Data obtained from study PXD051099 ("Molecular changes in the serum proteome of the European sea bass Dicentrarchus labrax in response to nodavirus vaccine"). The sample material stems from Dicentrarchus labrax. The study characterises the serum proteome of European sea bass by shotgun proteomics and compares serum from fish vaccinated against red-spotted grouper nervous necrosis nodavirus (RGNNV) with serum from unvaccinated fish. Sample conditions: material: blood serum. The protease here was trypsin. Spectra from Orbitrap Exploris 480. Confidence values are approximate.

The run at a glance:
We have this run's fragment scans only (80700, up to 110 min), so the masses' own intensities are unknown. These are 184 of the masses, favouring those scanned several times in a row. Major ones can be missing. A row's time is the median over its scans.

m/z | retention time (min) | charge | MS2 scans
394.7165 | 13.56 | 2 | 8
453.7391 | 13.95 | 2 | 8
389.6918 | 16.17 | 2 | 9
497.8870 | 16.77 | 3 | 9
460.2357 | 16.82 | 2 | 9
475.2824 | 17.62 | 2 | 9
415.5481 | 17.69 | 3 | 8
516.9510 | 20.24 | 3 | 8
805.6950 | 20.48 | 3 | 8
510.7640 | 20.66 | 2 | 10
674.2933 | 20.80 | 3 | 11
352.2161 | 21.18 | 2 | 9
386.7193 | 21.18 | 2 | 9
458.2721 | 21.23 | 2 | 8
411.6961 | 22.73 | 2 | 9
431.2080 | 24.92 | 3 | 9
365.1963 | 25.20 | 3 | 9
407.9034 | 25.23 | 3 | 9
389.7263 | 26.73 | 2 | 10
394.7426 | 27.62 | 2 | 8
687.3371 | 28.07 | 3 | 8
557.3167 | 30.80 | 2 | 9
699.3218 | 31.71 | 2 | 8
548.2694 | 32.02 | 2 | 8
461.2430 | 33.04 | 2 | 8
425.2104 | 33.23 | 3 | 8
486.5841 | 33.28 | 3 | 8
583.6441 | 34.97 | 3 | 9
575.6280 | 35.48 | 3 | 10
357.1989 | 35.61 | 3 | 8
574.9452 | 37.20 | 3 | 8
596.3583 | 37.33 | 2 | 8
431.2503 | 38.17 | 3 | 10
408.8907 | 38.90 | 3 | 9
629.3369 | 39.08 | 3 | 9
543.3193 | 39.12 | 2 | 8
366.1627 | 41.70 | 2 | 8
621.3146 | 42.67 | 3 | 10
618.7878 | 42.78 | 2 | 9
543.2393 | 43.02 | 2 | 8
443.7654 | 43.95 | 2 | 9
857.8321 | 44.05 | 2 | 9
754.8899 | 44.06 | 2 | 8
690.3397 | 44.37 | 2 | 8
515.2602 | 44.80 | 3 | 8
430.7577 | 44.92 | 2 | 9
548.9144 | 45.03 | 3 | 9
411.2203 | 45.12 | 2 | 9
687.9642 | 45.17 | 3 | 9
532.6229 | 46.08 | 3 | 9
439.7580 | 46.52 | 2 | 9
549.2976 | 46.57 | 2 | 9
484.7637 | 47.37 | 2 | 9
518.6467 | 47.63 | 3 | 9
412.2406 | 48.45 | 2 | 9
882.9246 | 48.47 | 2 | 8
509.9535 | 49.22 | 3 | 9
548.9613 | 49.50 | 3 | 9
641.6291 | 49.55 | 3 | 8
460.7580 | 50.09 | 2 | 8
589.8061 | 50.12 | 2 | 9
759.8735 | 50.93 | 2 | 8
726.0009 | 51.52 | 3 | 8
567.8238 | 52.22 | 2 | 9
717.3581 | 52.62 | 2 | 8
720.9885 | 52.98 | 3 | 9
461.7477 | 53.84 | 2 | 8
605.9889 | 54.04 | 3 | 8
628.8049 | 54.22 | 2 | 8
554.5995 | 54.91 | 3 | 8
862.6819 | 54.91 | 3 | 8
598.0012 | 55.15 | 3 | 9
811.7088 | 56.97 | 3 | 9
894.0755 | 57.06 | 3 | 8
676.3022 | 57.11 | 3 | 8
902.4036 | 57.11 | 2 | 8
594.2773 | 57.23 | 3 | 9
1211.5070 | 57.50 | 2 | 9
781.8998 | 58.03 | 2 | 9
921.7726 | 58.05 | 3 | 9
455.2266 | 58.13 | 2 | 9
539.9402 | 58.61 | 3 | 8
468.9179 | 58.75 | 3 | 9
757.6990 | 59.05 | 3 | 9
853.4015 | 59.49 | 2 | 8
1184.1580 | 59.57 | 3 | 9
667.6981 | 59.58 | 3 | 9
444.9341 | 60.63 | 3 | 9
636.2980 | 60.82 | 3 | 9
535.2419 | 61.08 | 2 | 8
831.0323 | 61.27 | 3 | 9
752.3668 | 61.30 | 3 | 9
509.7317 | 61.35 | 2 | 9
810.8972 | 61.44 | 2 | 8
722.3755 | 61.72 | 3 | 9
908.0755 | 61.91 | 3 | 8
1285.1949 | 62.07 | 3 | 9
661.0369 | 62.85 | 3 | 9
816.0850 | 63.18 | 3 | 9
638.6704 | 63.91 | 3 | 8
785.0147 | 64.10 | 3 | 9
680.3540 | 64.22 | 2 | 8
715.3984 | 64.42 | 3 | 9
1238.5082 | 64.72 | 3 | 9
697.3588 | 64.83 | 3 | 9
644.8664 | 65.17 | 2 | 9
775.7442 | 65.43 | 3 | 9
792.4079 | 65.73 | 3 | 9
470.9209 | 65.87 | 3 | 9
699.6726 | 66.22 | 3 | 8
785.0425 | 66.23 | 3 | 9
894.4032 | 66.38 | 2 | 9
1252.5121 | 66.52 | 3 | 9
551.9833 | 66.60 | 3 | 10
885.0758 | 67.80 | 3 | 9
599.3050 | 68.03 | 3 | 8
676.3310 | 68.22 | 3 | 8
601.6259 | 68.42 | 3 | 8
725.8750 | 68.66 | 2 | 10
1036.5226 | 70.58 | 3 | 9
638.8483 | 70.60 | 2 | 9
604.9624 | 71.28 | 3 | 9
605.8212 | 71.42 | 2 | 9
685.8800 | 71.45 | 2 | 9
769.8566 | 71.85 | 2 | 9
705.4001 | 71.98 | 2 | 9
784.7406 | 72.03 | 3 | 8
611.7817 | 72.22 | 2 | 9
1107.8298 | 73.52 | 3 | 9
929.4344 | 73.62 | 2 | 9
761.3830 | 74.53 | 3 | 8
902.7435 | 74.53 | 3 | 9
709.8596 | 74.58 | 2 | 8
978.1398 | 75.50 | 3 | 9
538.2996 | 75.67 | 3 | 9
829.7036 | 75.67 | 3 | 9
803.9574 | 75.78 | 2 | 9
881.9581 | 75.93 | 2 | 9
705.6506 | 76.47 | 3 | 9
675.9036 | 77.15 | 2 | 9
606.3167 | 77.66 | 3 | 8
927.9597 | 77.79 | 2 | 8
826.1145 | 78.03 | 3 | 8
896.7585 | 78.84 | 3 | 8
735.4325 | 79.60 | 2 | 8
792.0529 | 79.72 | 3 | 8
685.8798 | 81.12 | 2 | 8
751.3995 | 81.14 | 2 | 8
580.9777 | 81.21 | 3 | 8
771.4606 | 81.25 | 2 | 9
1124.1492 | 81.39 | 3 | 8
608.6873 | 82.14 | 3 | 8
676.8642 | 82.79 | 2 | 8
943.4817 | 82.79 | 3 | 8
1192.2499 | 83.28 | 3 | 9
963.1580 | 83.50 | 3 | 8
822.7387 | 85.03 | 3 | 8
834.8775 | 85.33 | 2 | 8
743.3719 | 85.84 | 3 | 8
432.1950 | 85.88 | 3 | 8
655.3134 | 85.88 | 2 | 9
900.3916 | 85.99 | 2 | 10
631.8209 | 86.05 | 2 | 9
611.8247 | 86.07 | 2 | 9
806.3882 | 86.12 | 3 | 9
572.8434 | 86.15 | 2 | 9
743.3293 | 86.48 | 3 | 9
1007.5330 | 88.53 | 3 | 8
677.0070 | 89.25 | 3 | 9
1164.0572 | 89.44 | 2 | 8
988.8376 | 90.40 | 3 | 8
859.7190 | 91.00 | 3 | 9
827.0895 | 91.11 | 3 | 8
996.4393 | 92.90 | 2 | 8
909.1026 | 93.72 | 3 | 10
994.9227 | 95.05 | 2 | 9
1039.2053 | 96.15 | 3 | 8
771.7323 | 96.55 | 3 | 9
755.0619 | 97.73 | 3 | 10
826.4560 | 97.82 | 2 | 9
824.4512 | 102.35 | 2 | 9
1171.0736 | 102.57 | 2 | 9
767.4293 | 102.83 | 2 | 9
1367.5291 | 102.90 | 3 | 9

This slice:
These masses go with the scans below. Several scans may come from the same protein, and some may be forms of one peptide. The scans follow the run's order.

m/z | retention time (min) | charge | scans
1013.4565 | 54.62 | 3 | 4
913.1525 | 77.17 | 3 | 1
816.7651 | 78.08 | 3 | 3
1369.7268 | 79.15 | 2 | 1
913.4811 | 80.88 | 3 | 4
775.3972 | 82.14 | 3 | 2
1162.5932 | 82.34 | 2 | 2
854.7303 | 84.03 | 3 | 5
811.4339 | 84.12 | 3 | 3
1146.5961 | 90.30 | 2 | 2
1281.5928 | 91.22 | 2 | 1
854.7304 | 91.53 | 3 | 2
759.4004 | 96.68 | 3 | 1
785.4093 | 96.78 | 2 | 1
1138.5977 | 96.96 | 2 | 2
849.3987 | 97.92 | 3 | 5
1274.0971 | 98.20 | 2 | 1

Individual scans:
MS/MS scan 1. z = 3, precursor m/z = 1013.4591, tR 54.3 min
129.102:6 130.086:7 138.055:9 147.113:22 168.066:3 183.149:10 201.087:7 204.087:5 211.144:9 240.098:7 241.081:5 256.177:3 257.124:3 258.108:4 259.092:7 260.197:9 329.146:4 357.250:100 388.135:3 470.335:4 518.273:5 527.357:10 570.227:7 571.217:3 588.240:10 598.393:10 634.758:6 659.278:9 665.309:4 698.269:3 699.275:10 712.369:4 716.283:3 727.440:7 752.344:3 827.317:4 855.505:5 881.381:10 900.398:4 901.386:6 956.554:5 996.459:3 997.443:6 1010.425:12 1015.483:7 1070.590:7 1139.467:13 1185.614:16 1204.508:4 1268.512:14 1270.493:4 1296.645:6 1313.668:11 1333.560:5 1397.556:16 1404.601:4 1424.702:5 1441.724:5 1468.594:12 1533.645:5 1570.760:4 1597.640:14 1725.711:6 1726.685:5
Hits:
1. VRFDM(+15.99)SEEEEEAEQQDNTQEAGIPLK	99%
Peak annotations: y1-18 129.102; y1-17 130.086; y1 147.113; int. IP-28 183.149; int. EA 201.087; int. IP 211.144; int. EQ-18 240.098; int. EE-18 241.081; b2 256.177; int. QQ 257.124; int. EQ 258.108; int. EE 259.092; y2 260.197; int. AEQ 329.146; y3 357.250; int. EEE 388.135; y4 470.335; b4 518.273; y5 527.357; y6 598.393; b10^2 634.758; b5 665.309; b11^2 699.275; y13-18^2 712.369; y7 727.440; b6 752.344; y8 855.505; b7 881.381; y9 956.554; b8 1010.425; y10 1070.590; b9 1139.467; y11 1185.614; b10-64 1204.508; b10 1268.512; y12-17 1296.645; y12 1313.668; b11-64 1333.560; b11 1397.556; b12-64 1404.601; y13-17 1424.702; y13 1441.724; b12 1468.594; b13-64 1533.645; y14 1570.760; b13 1597.640; b14 1725.711

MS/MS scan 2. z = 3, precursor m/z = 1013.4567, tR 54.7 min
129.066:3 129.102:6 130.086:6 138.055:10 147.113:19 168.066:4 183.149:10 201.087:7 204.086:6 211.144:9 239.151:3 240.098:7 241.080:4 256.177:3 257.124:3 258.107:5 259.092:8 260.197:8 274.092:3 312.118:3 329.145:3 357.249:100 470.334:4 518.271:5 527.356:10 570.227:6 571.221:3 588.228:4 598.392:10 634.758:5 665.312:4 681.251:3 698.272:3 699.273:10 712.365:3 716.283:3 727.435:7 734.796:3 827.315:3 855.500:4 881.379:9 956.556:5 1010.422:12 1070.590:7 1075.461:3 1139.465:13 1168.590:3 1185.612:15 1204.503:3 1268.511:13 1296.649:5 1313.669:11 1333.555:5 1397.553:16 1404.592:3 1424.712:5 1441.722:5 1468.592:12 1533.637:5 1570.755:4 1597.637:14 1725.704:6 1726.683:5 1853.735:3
The same precursor as scan 1 and at about the same time. Shared peaks include that scan's y6, y7, y8, y10, y11, y12, y13 and y14.
Hits:
1. VRFDM(+15.99)SEEEEEAEQQDNTQEAGIPLK	99%
Peak annotations: int. AG 129.066; y1-18 129.102; y1-17 130.086; y1 147.113; int. IP-28 183.149; int. EA 201.087; int. IP 211.144; b2-17 239.151; int. EQ-18 240.098; int. EE-18 241.080; b2 256.177; int. QQ 257.124; int. EQ 258.107; int. EE 259.092; y2 260.197; int. AEQ 329.145; y3 357.249; y4 470.334; b4 518.271; y5 527.356; y6 598.392; b10^2 634.758; b5 665.312; b11^2 699.273; y13-18^2 712.365; y7 727.435; b12^2 734.796; y8 855.500; b7 881.379; b8 1010.422; y10 1070.590; b9 1139.465; y11-17 1168.590; y11 1185.612; b10 1268.511; y12-17 1296.649; y12 1313.669; b11-64 1333.555; b11 1397.553; b12-64 1404.592; y13-17 1424.712; y13 1441.722; b12 1468.592; b13-64 1533.637; y14 1570.755; b13 1597.637; b14 1725.704; b15 1853.735

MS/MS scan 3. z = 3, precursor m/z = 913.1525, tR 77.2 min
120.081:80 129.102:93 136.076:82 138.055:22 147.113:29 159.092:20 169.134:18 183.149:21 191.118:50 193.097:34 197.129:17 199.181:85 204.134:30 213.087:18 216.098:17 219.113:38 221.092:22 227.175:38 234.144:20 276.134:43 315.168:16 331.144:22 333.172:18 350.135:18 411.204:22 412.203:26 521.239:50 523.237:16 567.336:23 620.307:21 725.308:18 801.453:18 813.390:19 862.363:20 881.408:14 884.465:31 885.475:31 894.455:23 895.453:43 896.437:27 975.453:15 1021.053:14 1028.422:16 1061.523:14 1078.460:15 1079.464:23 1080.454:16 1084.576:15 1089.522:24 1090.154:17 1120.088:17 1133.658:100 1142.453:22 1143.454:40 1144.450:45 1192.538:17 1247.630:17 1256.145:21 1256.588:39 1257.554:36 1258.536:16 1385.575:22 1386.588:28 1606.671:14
Hits:
1. LLGSQAEFSQLSNTQPFTIDKVVSK	90%
Peak annotations: immonium F 120.081; y1-18 129.102; y1 147.113; a2 199.181; b2 227.175; y2 234.144; int. LSN 315.168; y10^2 567.336; b10 1061.523; y19^2 1084.576; y20^2 1120.088; y10 1133.658; y23-17^2 1247.630; y23^2 1256.145
Likely co-fragmented peptide: AFGYEIDM(+15.99)MEVGMEGK/2 at m/z 911.89, with y2 204.134; b2 219.113; b3 276.134; y5 521.239; y6 620.307; y10 1142.453

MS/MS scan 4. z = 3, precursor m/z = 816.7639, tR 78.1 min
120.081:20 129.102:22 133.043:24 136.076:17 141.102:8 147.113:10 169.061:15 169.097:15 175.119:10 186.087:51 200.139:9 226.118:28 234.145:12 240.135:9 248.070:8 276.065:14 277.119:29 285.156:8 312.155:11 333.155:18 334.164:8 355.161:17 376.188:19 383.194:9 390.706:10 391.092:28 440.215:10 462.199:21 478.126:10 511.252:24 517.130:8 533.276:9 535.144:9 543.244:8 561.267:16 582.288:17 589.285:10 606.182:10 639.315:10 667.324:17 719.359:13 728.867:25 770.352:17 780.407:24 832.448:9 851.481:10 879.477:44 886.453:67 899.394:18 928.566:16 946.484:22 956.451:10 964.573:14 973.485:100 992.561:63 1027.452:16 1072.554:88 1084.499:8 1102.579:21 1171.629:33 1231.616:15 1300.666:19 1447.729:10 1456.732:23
Hits:
1. RSYM(+15.99)LLVLPQEGVNIQDIESK	99%
Peak annotations: y1-18 129.102; immonium Y 136.076; y1 147.113; y2 234.145; b5^2 334.164; int. PQE 355.161; b6^2 390.706; int. PQEGV 511.252; b5 667.324; y6 719.359; y13^2 728.867; b6 780.407; y7 832.448; a7 851.481; b7 879.477; b8-64 928.566; y8 946.484; b8 992.561; y10 1102.579; y11 1231.616; y13 1456.732

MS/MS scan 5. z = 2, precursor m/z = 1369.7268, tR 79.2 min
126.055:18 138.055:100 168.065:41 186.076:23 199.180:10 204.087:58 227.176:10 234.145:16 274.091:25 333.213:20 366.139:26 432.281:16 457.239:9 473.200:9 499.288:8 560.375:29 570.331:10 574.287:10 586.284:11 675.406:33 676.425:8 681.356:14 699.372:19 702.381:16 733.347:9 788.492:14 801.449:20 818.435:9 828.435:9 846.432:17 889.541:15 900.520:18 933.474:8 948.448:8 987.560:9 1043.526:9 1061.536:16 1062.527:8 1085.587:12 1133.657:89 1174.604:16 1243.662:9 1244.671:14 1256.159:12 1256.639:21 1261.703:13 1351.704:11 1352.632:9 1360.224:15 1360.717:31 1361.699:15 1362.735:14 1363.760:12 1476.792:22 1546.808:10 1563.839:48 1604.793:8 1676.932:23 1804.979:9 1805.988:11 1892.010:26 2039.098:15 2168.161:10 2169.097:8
Hits:
1. LLGSQAEFSQLSNTQPFTIDKVVSK at M+1	99%
Peak annotations: a2 199.180; b2 227.176; y2 234.145; y3 333.213; y4 432.281; b5 499.288; y5 560.375; b6 570.331; int. PFTID 574.287; y6 675.406; b7-18 681.356; b7 699.372; int. PFTIDK 702.381; y7 788.492; b8-18 828.435; b8 846.432; y8 889.541; b9 933.474; b10-18 1043.526; b10 1061.536; y10 1133.657; b11 1174.604; b23-18^2 1243.662; y11-17 1244.671; y23^2 1256.159; y11 1261.703; prec-18^2 1360.224; prec-17^2 1360.717; y13 1476.792; y14-17 1546.808; y14 1563.839; b15 1604.793; y15 1676.932; y16 1804.979; y16 M+1 1805.988; y17 1892.010; y18 2039.098; y19 2168.161

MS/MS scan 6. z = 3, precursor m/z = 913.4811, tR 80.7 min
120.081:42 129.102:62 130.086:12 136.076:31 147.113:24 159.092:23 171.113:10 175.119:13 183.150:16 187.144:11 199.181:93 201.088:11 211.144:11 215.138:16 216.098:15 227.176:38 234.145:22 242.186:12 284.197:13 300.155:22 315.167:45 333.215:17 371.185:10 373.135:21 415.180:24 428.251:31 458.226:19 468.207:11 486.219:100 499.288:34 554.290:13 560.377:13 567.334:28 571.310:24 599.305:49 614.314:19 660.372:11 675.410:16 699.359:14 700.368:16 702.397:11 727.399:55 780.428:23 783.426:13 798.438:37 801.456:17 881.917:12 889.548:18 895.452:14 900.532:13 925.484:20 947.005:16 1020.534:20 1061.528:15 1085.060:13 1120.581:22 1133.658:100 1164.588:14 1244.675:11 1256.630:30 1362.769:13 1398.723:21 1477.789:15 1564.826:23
Against scan 3, this peptide measures about 0.99 Da heavier. The peaks in common include scan 3's b2, b10, y1, y2, y10 and y10^2. Shifted by that mass, divided by the ion's charge: scan 3's y19^2 to 1085.060, y20^2 to 1120.581, y23^2 to 1256.630.
Hits:
1. LLGSQAEFSQLSN(+0.98)TQPFTIDKVVSK	95%
Peak annotations: immonium F 120.081; y1-18 129.102; y1-17 130.086; y1 147.113; int. LG 171.113; int. TI-28 187.144; a2 199.181; int. AE 201.088; int. TI 215.138; int. SQ 216.098; b2 227.176; y2 234.145; b3 284.197; y3 333.215; b5 499.288; y5 560.377; y10^2 567.334; y6 675.410; b7 699.359; y8 889.548; y17^2 947.005; y18^2 1020.534; b10 1061.528; y19^2 1085.060; y20^2 1120.581; y10 1133.658; y11-17 1244.675; y23^2 1256.630; y12 1362.769; y13 1477.789; y14 1564.826

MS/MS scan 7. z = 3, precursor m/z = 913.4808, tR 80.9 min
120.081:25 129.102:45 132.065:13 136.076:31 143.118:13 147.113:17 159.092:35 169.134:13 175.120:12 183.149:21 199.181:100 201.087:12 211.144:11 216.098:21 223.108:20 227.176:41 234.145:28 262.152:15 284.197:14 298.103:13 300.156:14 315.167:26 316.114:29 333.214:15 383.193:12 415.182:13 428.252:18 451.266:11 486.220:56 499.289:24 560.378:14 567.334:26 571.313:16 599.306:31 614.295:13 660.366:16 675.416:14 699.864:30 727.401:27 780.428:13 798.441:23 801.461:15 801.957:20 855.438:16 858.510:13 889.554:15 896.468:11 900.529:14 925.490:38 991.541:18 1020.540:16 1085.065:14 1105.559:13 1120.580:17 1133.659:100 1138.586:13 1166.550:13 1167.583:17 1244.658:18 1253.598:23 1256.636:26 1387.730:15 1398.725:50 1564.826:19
Same precursor as scan 6 and at about the same time. Shared peaks include scan 6's y5, y10, y10^2, y14, y18^2, y19^2, y20^2 and y23^2.
Hits:
1. LLGSQAEFSQLSN(+0.98)TQPFTIDKVVSK	55%
2. LLGSQAEFSQLSNTQ(+0.98)PFTIDKVVSK	40%
Peak annotations, assuming the first: immonium F 120.081; y1-18 129.102; y1 147.113; a2 199.181; b2 227.176; y2 234.145; b3 284.197; y3 333.214; b5 499.289; y5 560.378; y10^2 567.334; y18^2 1020.540; y19^2 1085.065; y20^2 1120.580; y10 1133.659; y23^2 1256.636; y14 1564.826

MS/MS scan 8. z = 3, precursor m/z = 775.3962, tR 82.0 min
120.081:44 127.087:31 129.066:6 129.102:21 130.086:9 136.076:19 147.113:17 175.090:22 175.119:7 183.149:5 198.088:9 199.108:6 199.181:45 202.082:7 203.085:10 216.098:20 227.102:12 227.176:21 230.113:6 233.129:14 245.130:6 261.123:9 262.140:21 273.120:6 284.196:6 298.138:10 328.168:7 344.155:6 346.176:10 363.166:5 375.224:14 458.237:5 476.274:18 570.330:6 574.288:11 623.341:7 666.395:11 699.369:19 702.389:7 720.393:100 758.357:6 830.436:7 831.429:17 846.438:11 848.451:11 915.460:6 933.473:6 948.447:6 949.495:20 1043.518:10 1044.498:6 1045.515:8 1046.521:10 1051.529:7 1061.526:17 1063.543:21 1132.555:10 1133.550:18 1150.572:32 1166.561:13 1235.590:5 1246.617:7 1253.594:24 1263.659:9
Against scan 3, this peptide measures about 413.27 Da lighter. Shared peaks include that scan's b2, b10 and y1. Moved by the same mass: that scan's y10 to 720.393 (y6 here).
Hits:
1. LLGSQAEFSQLSNTQPFTIDK	99%
Peak annotations: immonium F 120.081; y1-18 129.102; y1-17 130.086; y1 147.113; int. SQ-18 198.088; a2 199.181; int. SN 202.082; int. SQ 216.098; b2 227.176; int. TQ 230.113; int. PF 245.130; y2 262.140; int. GSQ 273.120; b3 284.196; int. PFT-18 328.168; int. NTQ 344.155; int. PFT 346.176; int. FSQ 363.166; y3 375.224; y4 476.274; b6 570.330; int. PFTID 574.288; y5 623.341; b7 699.369; y6-18 702.389; y6 720.393; y7-18 830.436; y7-17 831.429; b8 846.438; y7 848.451; b9-18 915.460; b9 933.473; y8 949.495; b10-18 1043.518; b10-17 1044.498; y9-17 1046.521; b10 1061.526; y9 1063.543; y10-18 1132.555; y10-17 1133.550; y10 1150.572; y11 1263.659

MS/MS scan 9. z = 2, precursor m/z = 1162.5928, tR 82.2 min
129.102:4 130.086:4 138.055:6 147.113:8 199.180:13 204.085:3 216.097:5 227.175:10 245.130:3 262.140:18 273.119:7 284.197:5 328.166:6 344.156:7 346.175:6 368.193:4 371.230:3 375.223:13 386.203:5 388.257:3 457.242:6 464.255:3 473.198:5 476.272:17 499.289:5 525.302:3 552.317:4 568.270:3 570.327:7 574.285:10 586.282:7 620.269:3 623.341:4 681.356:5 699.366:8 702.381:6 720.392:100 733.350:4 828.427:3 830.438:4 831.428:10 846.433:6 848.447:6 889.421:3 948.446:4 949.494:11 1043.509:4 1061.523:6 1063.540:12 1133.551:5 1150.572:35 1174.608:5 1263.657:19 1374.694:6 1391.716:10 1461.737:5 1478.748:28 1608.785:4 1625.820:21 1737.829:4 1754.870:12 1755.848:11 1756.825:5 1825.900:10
The same neutral mass as scan 8, in a different charge state and at about the same time. The peaks in common include scan 8's y4, y5, y6, y7, y8, y9, y10 and y11.
Hits:
1. LLGSQAEFSQLSNTQPFTIDK	99%
Peak annotations: y1-18 129.102; y1-17 130.086; y1 147.113; a2 199.180; int. SQ 216.097; b2 227.175; int. PF 245.130; y2 262.140; int. GSQ 273.119; b3 284.197; int. PFT-18 328.166; int. NTQ 344.156; int. PFT 346.175; b4 371.230; y3 375.223; int. LGSQ 386.203; y4 476.272; b5 499.289; b6-18 552.317; b6 570.327; int. PFTID 574.285; y5 623.341; b7-18 681.356; b7 699.366; y6-18 702.381; y6 720.392; b8-18 828.427; y7-18 830.438; y7-17 831.428; b8 846.433; y7 848.447; y8 949.494; b10-18 1043.509; b10 1061.523; y9 1063.540; y10-17 1133.551; y10 1150.572; b11 1174.608; y11 1263.657; y12-17 1374.694; y12 1391.716; y13-17 1461.737; y13 1478.748; y14-17 1608.785; y14 1625.820; y15-17 1737.829; y15 1754.870; y16 1825.900

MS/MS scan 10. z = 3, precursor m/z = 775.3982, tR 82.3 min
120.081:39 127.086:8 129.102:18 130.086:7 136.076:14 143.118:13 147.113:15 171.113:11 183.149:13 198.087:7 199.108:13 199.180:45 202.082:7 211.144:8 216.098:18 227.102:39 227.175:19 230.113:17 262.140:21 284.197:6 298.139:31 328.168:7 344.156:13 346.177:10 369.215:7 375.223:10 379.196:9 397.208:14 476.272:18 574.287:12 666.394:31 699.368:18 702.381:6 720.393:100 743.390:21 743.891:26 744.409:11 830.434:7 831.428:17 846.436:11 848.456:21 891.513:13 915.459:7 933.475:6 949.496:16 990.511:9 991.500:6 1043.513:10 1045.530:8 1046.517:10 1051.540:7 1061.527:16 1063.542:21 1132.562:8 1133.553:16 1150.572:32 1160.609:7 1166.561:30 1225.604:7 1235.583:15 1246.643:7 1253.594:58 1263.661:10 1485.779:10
The same neutral mass as scan 9, at another charge and at about the same time. Shared peaks include scan 9's y3, y4, y6, y7, y8, y9, y10 and y11.
Hits:
1. LLGSQAEFSQLSNTQPFTIDK	99%
Peak annotations: immonium F 120.081; y1-18 129.102; y1-17 130.086; int. LG-28 143.118; y1 147.113; int. LG 171.113; int. SQ-18 198.087; a2 199.180; int. SN 202.082; int. SQ 216.098; b2 227.175; int. TQ 230.113; y2 262.140; b3 284.197; int. PFT-18 328.168; int. NTQ 344.156; int. PFT 346.177; y3 375.223; y4 476.272; int. PFTID 574.287; b7 699.368; y6-18 702.381; y6 720.393; y7-18 830.434; y7-17 831.428; b8 846.436; y7 848.456; b9-18 915.459; b9 933.475; y8 949.496; b10-18 1043.513; y9-18 1045.530; y9-17 1046.517; b10 1061.527; y9 1063.542; y10-18 1132.562; y10-17 1133.553; y10 1150.572; y11-17 1246.643; y11 1263.661

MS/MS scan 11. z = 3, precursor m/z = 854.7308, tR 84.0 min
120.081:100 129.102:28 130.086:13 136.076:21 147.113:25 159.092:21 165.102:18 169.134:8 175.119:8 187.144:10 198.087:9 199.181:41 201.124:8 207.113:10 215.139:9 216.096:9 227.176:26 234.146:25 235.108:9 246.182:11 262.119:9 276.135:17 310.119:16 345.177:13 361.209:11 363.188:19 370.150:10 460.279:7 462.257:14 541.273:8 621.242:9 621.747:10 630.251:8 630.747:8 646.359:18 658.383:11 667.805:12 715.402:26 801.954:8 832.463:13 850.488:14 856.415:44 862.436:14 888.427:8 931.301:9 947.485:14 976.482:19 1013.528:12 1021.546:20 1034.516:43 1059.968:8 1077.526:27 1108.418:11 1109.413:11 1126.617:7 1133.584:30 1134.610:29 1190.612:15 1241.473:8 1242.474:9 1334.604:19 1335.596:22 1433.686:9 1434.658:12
Hits:
1. FSMSSEM(+15.99)DLNTLLTNM(+15.99)GPVVESK	65%
2. FSM(+15.99)SSEMDLNTLLTNM(+15.99)GPVVESK	35%
Peak annotations, assuming the first: immonium F 120.081; y1-18 129.102; y1-17 130.086; y1 147.113; a2 207.113; y2 234.146; b2 235.108; y3-18 345.177; y3 363.188; y4 462.257; y6 658.383; y7 715.402; y8 862.436; y9 976.482; y10-64 1013.528; y10 1077.526; y11-64 1126.617; y11 1190.612; b11-18 1241.473; b11-17 1242.474

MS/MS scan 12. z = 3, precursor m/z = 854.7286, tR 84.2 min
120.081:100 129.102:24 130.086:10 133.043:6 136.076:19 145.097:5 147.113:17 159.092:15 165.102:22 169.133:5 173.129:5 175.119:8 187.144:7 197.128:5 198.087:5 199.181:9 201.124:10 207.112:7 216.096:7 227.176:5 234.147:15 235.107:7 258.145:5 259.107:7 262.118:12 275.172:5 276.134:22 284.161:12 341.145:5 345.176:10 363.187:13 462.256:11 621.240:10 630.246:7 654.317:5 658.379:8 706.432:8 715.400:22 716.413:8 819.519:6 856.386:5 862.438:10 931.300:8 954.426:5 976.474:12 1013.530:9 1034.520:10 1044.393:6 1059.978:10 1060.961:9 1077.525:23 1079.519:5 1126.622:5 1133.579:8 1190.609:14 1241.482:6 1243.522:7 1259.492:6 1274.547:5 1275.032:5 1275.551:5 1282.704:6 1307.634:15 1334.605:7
Hits:
1. FSMSSEM(+15.99)DLNTLLTNM(+15.99)GPVVESK	55%
2. FSM(+15.99)SSEMDLNTLLTNM(+15.99)GPVVESK	45%
Peak annotations, assuming the first: immonium F 120.081; y1-18 129.102; y1-17 130.086; y1 147.113; int. PV-28 169.133; int. PV 197.128; int. NT-18 198.087; int. LL-28 199.181; a2 207.112; int. NT 216.096; int. LL 227.176; y2 234.147; b2 235.107; y3-18 345.176; y3 363.187; y4 462.256; y6 658.379; y7 715.400; y8 862.438; y9 976.474; y10-64 1013.530; b9 1044.393; y10 1077.525; y11 1190.609; b11-18 1241.482; b11 1259.492

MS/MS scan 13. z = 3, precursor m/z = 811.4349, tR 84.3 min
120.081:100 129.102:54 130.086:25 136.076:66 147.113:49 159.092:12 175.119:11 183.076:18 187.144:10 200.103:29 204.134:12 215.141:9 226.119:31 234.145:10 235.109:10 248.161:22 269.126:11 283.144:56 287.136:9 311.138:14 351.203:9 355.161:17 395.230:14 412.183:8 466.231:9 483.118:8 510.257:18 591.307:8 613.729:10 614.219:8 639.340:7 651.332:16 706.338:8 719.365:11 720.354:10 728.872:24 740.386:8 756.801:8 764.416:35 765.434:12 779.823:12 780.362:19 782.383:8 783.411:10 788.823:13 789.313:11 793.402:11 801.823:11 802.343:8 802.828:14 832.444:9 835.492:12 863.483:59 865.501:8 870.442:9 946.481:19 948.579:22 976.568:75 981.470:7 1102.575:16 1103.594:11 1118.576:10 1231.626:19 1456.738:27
Against scan 4, this peptide measures about 15.99 Da lighter. The peaks in common include that scan's y2, y6, y7, y8, y10, y11, y13 and y13^2. Moved by the same mass: that scan's b5 to 651.332, b6 to 764.416, b7 to 863.483, b8 to 976.568.
Hits:
1. RSYMLLVLPQEGVNIQDIESK	99%
Peak annotations: y1-18 129.102; y1-17 130.086; immonium Y 136.076; y1 147.113; y2 234.145; int. PQE 355.161; int. PQEG 412.183; y5 591.307; b5 651.332; y6 719.365; y13-17^2 720.354; y13^2 728.872; b6 764.416; y7 832.444; a7 835.492; b7 863.483; y8 946.481; a8 948.579; b8 976.568; y10 1102.575; y11 1231.626; y13 1456.738

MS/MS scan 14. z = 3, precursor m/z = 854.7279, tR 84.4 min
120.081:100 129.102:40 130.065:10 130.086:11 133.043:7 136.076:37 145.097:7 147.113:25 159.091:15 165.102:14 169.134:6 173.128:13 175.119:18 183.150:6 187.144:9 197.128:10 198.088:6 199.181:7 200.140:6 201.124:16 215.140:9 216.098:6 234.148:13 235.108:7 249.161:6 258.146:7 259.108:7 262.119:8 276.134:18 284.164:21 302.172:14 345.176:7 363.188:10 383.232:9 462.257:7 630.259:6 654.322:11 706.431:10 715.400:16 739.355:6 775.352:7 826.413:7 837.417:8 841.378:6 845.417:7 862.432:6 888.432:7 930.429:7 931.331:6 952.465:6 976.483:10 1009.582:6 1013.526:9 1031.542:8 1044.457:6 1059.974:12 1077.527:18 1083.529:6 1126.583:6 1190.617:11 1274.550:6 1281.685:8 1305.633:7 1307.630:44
Hits:
1. FSMSSEM(+15.99)DLNTLLTNM(+15.99)GPVVESK	55%
2. FSM(+15.99)SSEMDLNTLLTNM(+15.99)GPVVESK	45%
Peak annotations, assuming the first: immonium F 120.081; y1-18 129.102; y1-17 130.086; y1 147.113; y2 234.148; b2 235.108; y3-18 345.176; y3 363.188; y4 462.257; y7 715.400; y8-17 845.417; y8 862.432; b8 931.331; y9 976.483; y10-64 1013.526; y10 1077.527; y11 1190.617

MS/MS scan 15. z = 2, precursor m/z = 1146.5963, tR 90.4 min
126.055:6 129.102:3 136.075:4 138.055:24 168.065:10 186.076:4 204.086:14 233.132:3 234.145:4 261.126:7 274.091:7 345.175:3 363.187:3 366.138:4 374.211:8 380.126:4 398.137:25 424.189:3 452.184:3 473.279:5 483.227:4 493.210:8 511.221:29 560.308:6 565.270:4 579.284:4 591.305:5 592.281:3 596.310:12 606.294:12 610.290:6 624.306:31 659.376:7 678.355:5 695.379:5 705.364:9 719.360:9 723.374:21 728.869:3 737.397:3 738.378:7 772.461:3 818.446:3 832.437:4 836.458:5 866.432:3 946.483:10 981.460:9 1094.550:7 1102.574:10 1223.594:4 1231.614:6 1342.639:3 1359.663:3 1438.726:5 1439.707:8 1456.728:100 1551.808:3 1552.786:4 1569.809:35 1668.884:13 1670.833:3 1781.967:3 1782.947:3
Relative to scan 4, this peptide measures about 156.09 Da lighter. Shared peaks include that scan's y2, y6, y7, y8, y10, y11, y13 and y13^2. Shifted by that mass: that scan's b5 to 511.221 (b4 here), b6 to 624.306 (b5 here), b7 to 723.374 (b6 here), b8 to 836.458 (b7 here).
Hits:
1. SYM(+15.99)LLVLPQEGVNIQDIESK	99%
Peak annotations: y1-18 129.102; immonium Y 136.075; int. M(+15.99)L-28 233.132; y2 234.145; int. M(+15.99)L 261.126; y3-18 345.175; y3 363.187; int. M(+15.99)LL 374.211; b3-18 380.126; b3 398.137; int. YM(+15.99)L 424.189; int. M(+15.99)LLV 473.279; a4 483.227; b4-18 493.210; b4 511.221; b5-64 560.308; a5 596.310; b5-18 606.294; b5 624.306; b6-64 659.376; a6 695.379; b6-18 705.364; y6 719.360; b6 723.374; y13^2 728.869; b7-64 772.461; b7-18 818.446; y7 832.437; b7 836.458; y8 946.483; y10 1102.574; y11 1231.614; y12-17 1342.639; y12 1359.663; y13-18 1438.726; y13-17 1439.707; y13 1456.728; y14-18 1551.808; y14-17 1552.786; y14 1569.809; y15 1668.884; y16 1781.967

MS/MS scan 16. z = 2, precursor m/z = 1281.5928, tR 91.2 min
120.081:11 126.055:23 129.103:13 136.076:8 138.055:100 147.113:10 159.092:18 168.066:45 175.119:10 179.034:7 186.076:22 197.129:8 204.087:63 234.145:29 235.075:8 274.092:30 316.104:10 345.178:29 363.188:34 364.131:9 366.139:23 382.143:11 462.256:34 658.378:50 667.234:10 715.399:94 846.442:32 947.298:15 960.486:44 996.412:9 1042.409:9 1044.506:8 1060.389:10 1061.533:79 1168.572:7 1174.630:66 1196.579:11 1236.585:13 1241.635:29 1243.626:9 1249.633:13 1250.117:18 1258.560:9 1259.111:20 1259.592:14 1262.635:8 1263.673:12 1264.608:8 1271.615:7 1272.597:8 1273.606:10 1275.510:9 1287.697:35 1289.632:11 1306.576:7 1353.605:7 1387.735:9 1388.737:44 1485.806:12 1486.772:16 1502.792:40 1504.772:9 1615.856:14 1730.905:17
Hits:
1. FSM(+15.99)SSEM(+15.99)DLNTLLTNMGPVVESK	99%
Peak annotations: immonium F 120.081; y1-18 129.103; y1 147.113; int. PV 197.129; y2 234.145; int. SM(+15.99) 235.075; y3-18 345.178; y3 363.188; b3-18 364.131; b3 382.143; y4 462.256; y6 658.378; b6-18 667.234; y7 715.399; y8 846.442; y9 960.486; y10-17 1044.506; b9 1060.389; y10 1061.533; y11 1174.630; prec-18^2 1272.597; y12 1287.697; y13 1388.737; y14 1502.792; y15 1615.856; y16 1730.905

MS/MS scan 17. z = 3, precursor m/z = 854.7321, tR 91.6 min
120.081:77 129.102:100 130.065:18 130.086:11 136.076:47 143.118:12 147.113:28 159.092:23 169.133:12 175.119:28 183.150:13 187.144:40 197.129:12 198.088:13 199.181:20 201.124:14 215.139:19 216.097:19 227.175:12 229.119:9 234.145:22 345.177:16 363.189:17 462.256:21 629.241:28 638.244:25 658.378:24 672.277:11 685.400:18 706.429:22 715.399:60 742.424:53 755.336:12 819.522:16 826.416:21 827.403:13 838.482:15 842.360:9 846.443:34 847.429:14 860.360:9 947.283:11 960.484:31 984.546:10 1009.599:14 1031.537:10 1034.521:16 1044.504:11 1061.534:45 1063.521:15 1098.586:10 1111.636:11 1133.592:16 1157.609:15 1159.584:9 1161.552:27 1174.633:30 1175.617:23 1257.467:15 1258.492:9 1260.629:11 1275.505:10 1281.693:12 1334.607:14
Same neutral mass as scan 16, in a different charge state and at about the same time. Recurring here: scan 16's y2, y3, y4, y6, y7, y8, y9 and y10.
Hits:
1. FSM(+15.99)SSEM(+15.99)DLNTLLTNMGPVVESK	99%
Peak annotations: immonium F 120.081; y1-18 129.102; y1-17 130.086; y1 147.113; y2 234.145; y3-18 345.177; y3 363.189; y4 462.256; y6 658.378; y7 715.399; y8 846.443; y9 960.484; y10-17 1044.504; y10 1061.534; b11-18 1257.467; b11 1275.505

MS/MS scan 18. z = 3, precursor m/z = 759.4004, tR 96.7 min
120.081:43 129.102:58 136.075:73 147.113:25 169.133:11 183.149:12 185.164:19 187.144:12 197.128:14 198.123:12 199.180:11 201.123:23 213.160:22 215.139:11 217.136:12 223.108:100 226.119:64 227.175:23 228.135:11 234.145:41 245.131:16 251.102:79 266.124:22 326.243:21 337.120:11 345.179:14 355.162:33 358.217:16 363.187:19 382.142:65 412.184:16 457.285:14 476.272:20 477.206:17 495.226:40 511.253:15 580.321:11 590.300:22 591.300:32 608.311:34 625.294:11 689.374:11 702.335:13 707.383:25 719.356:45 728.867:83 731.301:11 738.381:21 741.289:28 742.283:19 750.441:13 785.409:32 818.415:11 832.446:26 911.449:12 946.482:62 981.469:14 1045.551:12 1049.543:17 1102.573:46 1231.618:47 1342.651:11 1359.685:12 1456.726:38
Against scan 15, this peptide measures about 16.00 Da lighter. The peaks in common include that scan's y3, y6, y7, y8, y10, y12, y13 and y13^2. Moved by the same mass: that scan's b3 to 382.142, b4 to 495.226, b5 to 608.311, b6 to 707.383.
Hits:
1. SYMLLVLPQEGVNIQDIESK	99%
Peak annotations: y1-18 129.102; immonium Y 136.075; y1 147.113; int. LV-28 185.164; int. PQ-28 198.123; int. LL-28 199.180; int. LV 213.160; int. ML-28 217.136; a2 223.108; int. PQ 226.119; int. LL 227.175; int. NI 228.135; y2 234.145; int. ML 245.131; b2 251.102; int. LLV 326.243; y3-18 345.179; int. PQE 355.162; int. MLL 358.217; y3 363.187; b3 382.142; int. PQEG 412.184; int. MLLV 457.285; y4 476.272; b4 495.226; int. PQEGV 511.253; b5-18 590.300; y5 591.300; b5 608.311; int. PQEGVN 625.294; b6-18 689.374; y6-17 702.335; b6 707.383; y6 719.356; y13^2 728.867; y14^2 785.409; y7 832.446; y8 946.482; y9 1045.551; y10 1102.573; y12-17 1342.651; y12 1359.685; y13 1456.726

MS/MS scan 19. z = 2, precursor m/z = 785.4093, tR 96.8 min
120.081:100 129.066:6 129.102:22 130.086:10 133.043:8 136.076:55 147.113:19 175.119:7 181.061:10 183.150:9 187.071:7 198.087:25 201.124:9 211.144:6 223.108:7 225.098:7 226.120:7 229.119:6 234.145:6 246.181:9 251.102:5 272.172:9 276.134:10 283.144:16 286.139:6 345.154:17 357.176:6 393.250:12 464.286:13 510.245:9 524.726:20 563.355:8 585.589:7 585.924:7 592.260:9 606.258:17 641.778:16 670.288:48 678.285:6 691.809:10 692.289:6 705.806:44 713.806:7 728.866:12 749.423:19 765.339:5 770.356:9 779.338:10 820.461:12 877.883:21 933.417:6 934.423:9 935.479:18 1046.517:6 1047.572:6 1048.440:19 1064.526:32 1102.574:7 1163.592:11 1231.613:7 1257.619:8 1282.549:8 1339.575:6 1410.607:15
Compared with scan 18, the neutral mass is about 706.38 Da lighter. Shared peaks include scan 18's y1, y2, y10 and y13^2.
Hits:
1. LPQEGVNIQDIESK	85%
Peak annotations: y1-18 129.102; y1-17 130.086; y1 147.113; a2 183.150; b2 211.144; y2 234.145; y13^2 728.866; y10 1102.574; y11 1231.613

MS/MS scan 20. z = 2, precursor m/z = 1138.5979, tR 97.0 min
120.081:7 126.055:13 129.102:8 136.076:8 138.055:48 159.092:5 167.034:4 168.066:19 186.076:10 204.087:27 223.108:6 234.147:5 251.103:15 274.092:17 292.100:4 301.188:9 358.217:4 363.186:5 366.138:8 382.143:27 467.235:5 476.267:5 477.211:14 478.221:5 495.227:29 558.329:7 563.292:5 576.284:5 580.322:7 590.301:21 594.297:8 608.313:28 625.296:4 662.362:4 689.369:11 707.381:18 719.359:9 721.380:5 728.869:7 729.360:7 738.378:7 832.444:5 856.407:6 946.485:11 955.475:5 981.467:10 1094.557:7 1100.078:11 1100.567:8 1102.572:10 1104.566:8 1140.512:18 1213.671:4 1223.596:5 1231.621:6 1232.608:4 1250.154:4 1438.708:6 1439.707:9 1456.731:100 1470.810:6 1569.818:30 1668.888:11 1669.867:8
Same neutral mass as scan 18, at another charge and at about the same time. Recurring here: that scan's y3, y4, y6, y7, y8, y10, y13 and y13^2.
Hits:
1. SYMLLVLPQEGVNIQDIESK	99%
Peak annotations: y1-18 129.102; immonium Y 136.076; a2 223.108; y2 234.147; b2 251.103; int. MLL 358.217; y3 363.186; b3 382.143; a4 467.235; y4 476.267; b4-18 477.211; b4 495.227; b5-18 590.301; b5 608.313; int. PQEGVN 625.296; b6-18 689.369; b6 707.381; y6 719.359; y13^2 728.869; y7 832.444; y8 946.485; y10 1102.572; y13-18 1438.708; y13-17 1439.707; y13 1456.731; y14 1569.818; y15 1668.888

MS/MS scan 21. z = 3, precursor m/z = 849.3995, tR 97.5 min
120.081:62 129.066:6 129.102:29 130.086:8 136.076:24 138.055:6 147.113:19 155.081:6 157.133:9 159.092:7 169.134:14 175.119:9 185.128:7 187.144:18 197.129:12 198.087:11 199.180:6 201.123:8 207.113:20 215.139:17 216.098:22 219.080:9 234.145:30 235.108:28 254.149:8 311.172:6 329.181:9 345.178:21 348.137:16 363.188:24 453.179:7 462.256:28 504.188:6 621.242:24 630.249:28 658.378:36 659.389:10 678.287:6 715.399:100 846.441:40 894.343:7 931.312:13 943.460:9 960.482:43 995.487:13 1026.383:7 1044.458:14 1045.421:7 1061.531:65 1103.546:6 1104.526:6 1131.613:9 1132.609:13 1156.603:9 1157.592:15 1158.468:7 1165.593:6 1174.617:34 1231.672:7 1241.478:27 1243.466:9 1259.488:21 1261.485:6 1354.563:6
Against scan 16, the neutral mass is about 15.99 Da lighter. Recurring here: scan 16's y3, y4, y6, y7, y8, y9, y10 and y11.
Hits:
1. FSMSSEM(+15.99)DLNTLLTNMGPVVESK	98%
Peak annotations: immonium F 120.081; y1-18 129.102; y1-17 130.086; y1 147.113; int. GP 155.081; int. PV-28 169.134; int. TL-28 187.144; int. PV 197.129; int. NT-18 198.087; a2 207.113; int. TL 215.139; int. NT 216.098; int. SM 219.080; y2 234.145; b2 235.108; int. GPV 254.149; int. LNT-18 311.172; int. LNT 329.181; y3-18 345.178; b3-18 348.137; y3 363.188; b4 453.179; y4 462.256; y6 658.378; y7 715.399; y8 846.441; b8 931.312; y9-17 943.460; y9 960.482; y18-17^2 995.487; b9-18 1026.383; y10 1061.531; y11-18 1156.603; y11-17 1157.592; y11 1174.617; b11-18 1241.478; b11 1259.488; b12-18 1354.563

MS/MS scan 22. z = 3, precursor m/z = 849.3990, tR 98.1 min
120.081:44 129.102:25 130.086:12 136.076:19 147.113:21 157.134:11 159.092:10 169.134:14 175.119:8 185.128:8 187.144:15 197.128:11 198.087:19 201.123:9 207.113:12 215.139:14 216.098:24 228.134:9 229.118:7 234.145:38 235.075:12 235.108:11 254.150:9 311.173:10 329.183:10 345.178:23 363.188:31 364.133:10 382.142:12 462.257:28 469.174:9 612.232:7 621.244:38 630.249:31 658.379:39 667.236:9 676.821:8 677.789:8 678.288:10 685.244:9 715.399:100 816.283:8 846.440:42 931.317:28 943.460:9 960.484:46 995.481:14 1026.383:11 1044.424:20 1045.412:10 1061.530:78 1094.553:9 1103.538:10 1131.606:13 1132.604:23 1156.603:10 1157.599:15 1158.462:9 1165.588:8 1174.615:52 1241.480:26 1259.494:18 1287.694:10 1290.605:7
Same precursor as scan 21. A modification may sit on another residue here, which would move the fragments between the two sites. Shared peaks include scan 21's y3, y4, y6, y7, y8, y9, y10 and y11.
Hits:
1. FSM(+15.99)SSEMDLNTLLTNMGPVVESK	99%
Peak annotations: immonium F 120.081; y1-18 129.102; y1-17 130.086; y1 147.113; int. PV-28 169.134; int. TL-28 187.144; int. PV 197.128; int. NT-18 198.087; int. DL-28 201.123; a2 207.113; int. TL 215.139; int. NT 216.098; int. LN 228.134; int. DL 229.118; y2 234.145; int. SM(+15.99) 235.075; b2 235.108; int. GPV 254.150; int. LNT-18 311.173; int. LNT 329.183; y3-18 345.178; y3 363.188; b3-18 364.133; b3 382.142; y4 462.257; b4 469.174; y6 658.379; b6-18 667.236; b6 685.244; y7 715.399; y8 846.440; b8 931.317; y9-17 943.460; y9 960.484; b9-18 1026.383; y10 1061.530; y11-18 1156.603; y11 1174.615; b11-18 1241.480; b11 1259.494; y12 1287.694

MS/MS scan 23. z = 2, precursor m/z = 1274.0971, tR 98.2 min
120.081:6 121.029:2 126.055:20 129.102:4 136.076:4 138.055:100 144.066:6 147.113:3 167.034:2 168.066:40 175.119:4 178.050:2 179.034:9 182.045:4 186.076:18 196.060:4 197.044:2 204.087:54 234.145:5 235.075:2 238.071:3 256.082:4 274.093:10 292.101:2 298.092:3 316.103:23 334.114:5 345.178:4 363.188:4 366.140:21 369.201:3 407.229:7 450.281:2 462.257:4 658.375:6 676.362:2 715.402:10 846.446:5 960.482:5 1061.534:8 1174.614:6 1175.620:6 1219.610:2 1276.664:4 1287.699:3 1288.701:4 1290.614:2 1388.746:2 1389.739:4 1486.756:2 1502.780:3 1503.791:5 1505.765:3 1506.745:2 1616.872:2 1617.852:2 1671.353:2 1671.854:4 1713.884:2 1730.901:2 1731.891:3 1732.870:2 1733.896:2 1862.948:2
Hits:
1. FSMSSEM(+15.99)DLNTLLTNMGPVVESK at M+1	65%
2. FSM(+15.99)SSEMDLNTLLTNMGPVVESK at M+1	30%
Peak annotations, assuming the first: immonium F 120.081; y1-18 129.102; y1 147.113; y2 234.145; y3-18 345.178; y3 363.188; y4 462.257; y6 658.375; y7 715.402; y8 846.446; y9 960.482; y10 1061.534; y11 1174.614; y11 M+1 1175.620; y12 1287.699; y12 M+1 1288.701; y13 1388.746; y13 M+1 1389.739; y14 1502.780; y14 M+1 1503.791; y16-17 1713.884; y16 1730.901; y16 M+1 1731.891

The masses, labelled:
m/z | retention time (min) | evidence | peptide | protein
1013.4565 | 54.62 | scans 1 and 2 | VRFDM(+15.99)SEEEEEAEQQDNTQEAGIPLK | agt
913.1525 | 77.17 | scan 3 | LLGSQAEFSQLSNTQPFTIDKVVSK | agt
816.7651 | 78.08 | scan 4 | RSYM(+15.99)LLVLPQEGVNIQDIESK | agt
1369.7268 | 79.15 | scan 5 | LLGSQAEFSQLSNTQPFTIDKVVSK at M+1 | agt
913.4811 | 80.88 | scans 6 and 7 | LLGSQAEFSQLSN(+0.98)TQPFTIDKVVSK | agt
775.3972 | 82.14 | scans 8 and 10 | LLGSQAEFSQLSNTQPFTIDK | agt
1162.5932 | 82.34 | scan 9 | LLGSQAEFSQLSNTQPFTIDK | agt
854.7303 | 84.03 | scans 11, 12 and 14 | FSMSSEM(+15.99)DLNTLLTNM(+15.99)GPVVESK (site uncertain) | agt
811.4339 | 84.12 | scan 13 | RSYMLLVLPQEGVNIQDIESK | agt
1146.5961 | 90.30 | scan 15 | SYM(+15.99)LLVLPQEGVNIQDIESK | agt
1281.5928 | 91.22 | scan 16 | FSM(+15.99)SSEM(+15.99)DLNTLLTNMGPVVESK | agt
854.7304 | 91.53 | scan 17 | FSM(+15.99)SSEM(+15.99)DLNTLLTNMGPVVESK | agt
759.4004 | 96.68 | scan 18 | SYMLLVLPQEGVNIQDIESK | agt
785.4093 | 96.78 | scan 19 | LPQEGVNIQDIESK | agt
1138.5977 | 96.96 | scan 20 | SYMLLVLPQEGVNIQDIESK | agt
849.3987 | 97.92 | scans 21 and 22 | FSM(+15.99)SSEMDLNTLLTNMGPVVESK | agt
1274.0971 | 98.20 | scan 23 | FSMSSEM(+15.99)DLNTLLTNMGPVVESK at M+1 (site uncertain) | agt

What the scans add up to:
- Scans 1, 2, 3, 4, 5, 6, 7, 8, 9, 10, 11, 12, 13, 14, 15, 16, 17, 18, 19, 20, 21, 22 and 23: 7 peptides of Angiotensinogen (agt, A0A8C4E112). These scans cover residues 316-336 and 361-434 of its 462 residues.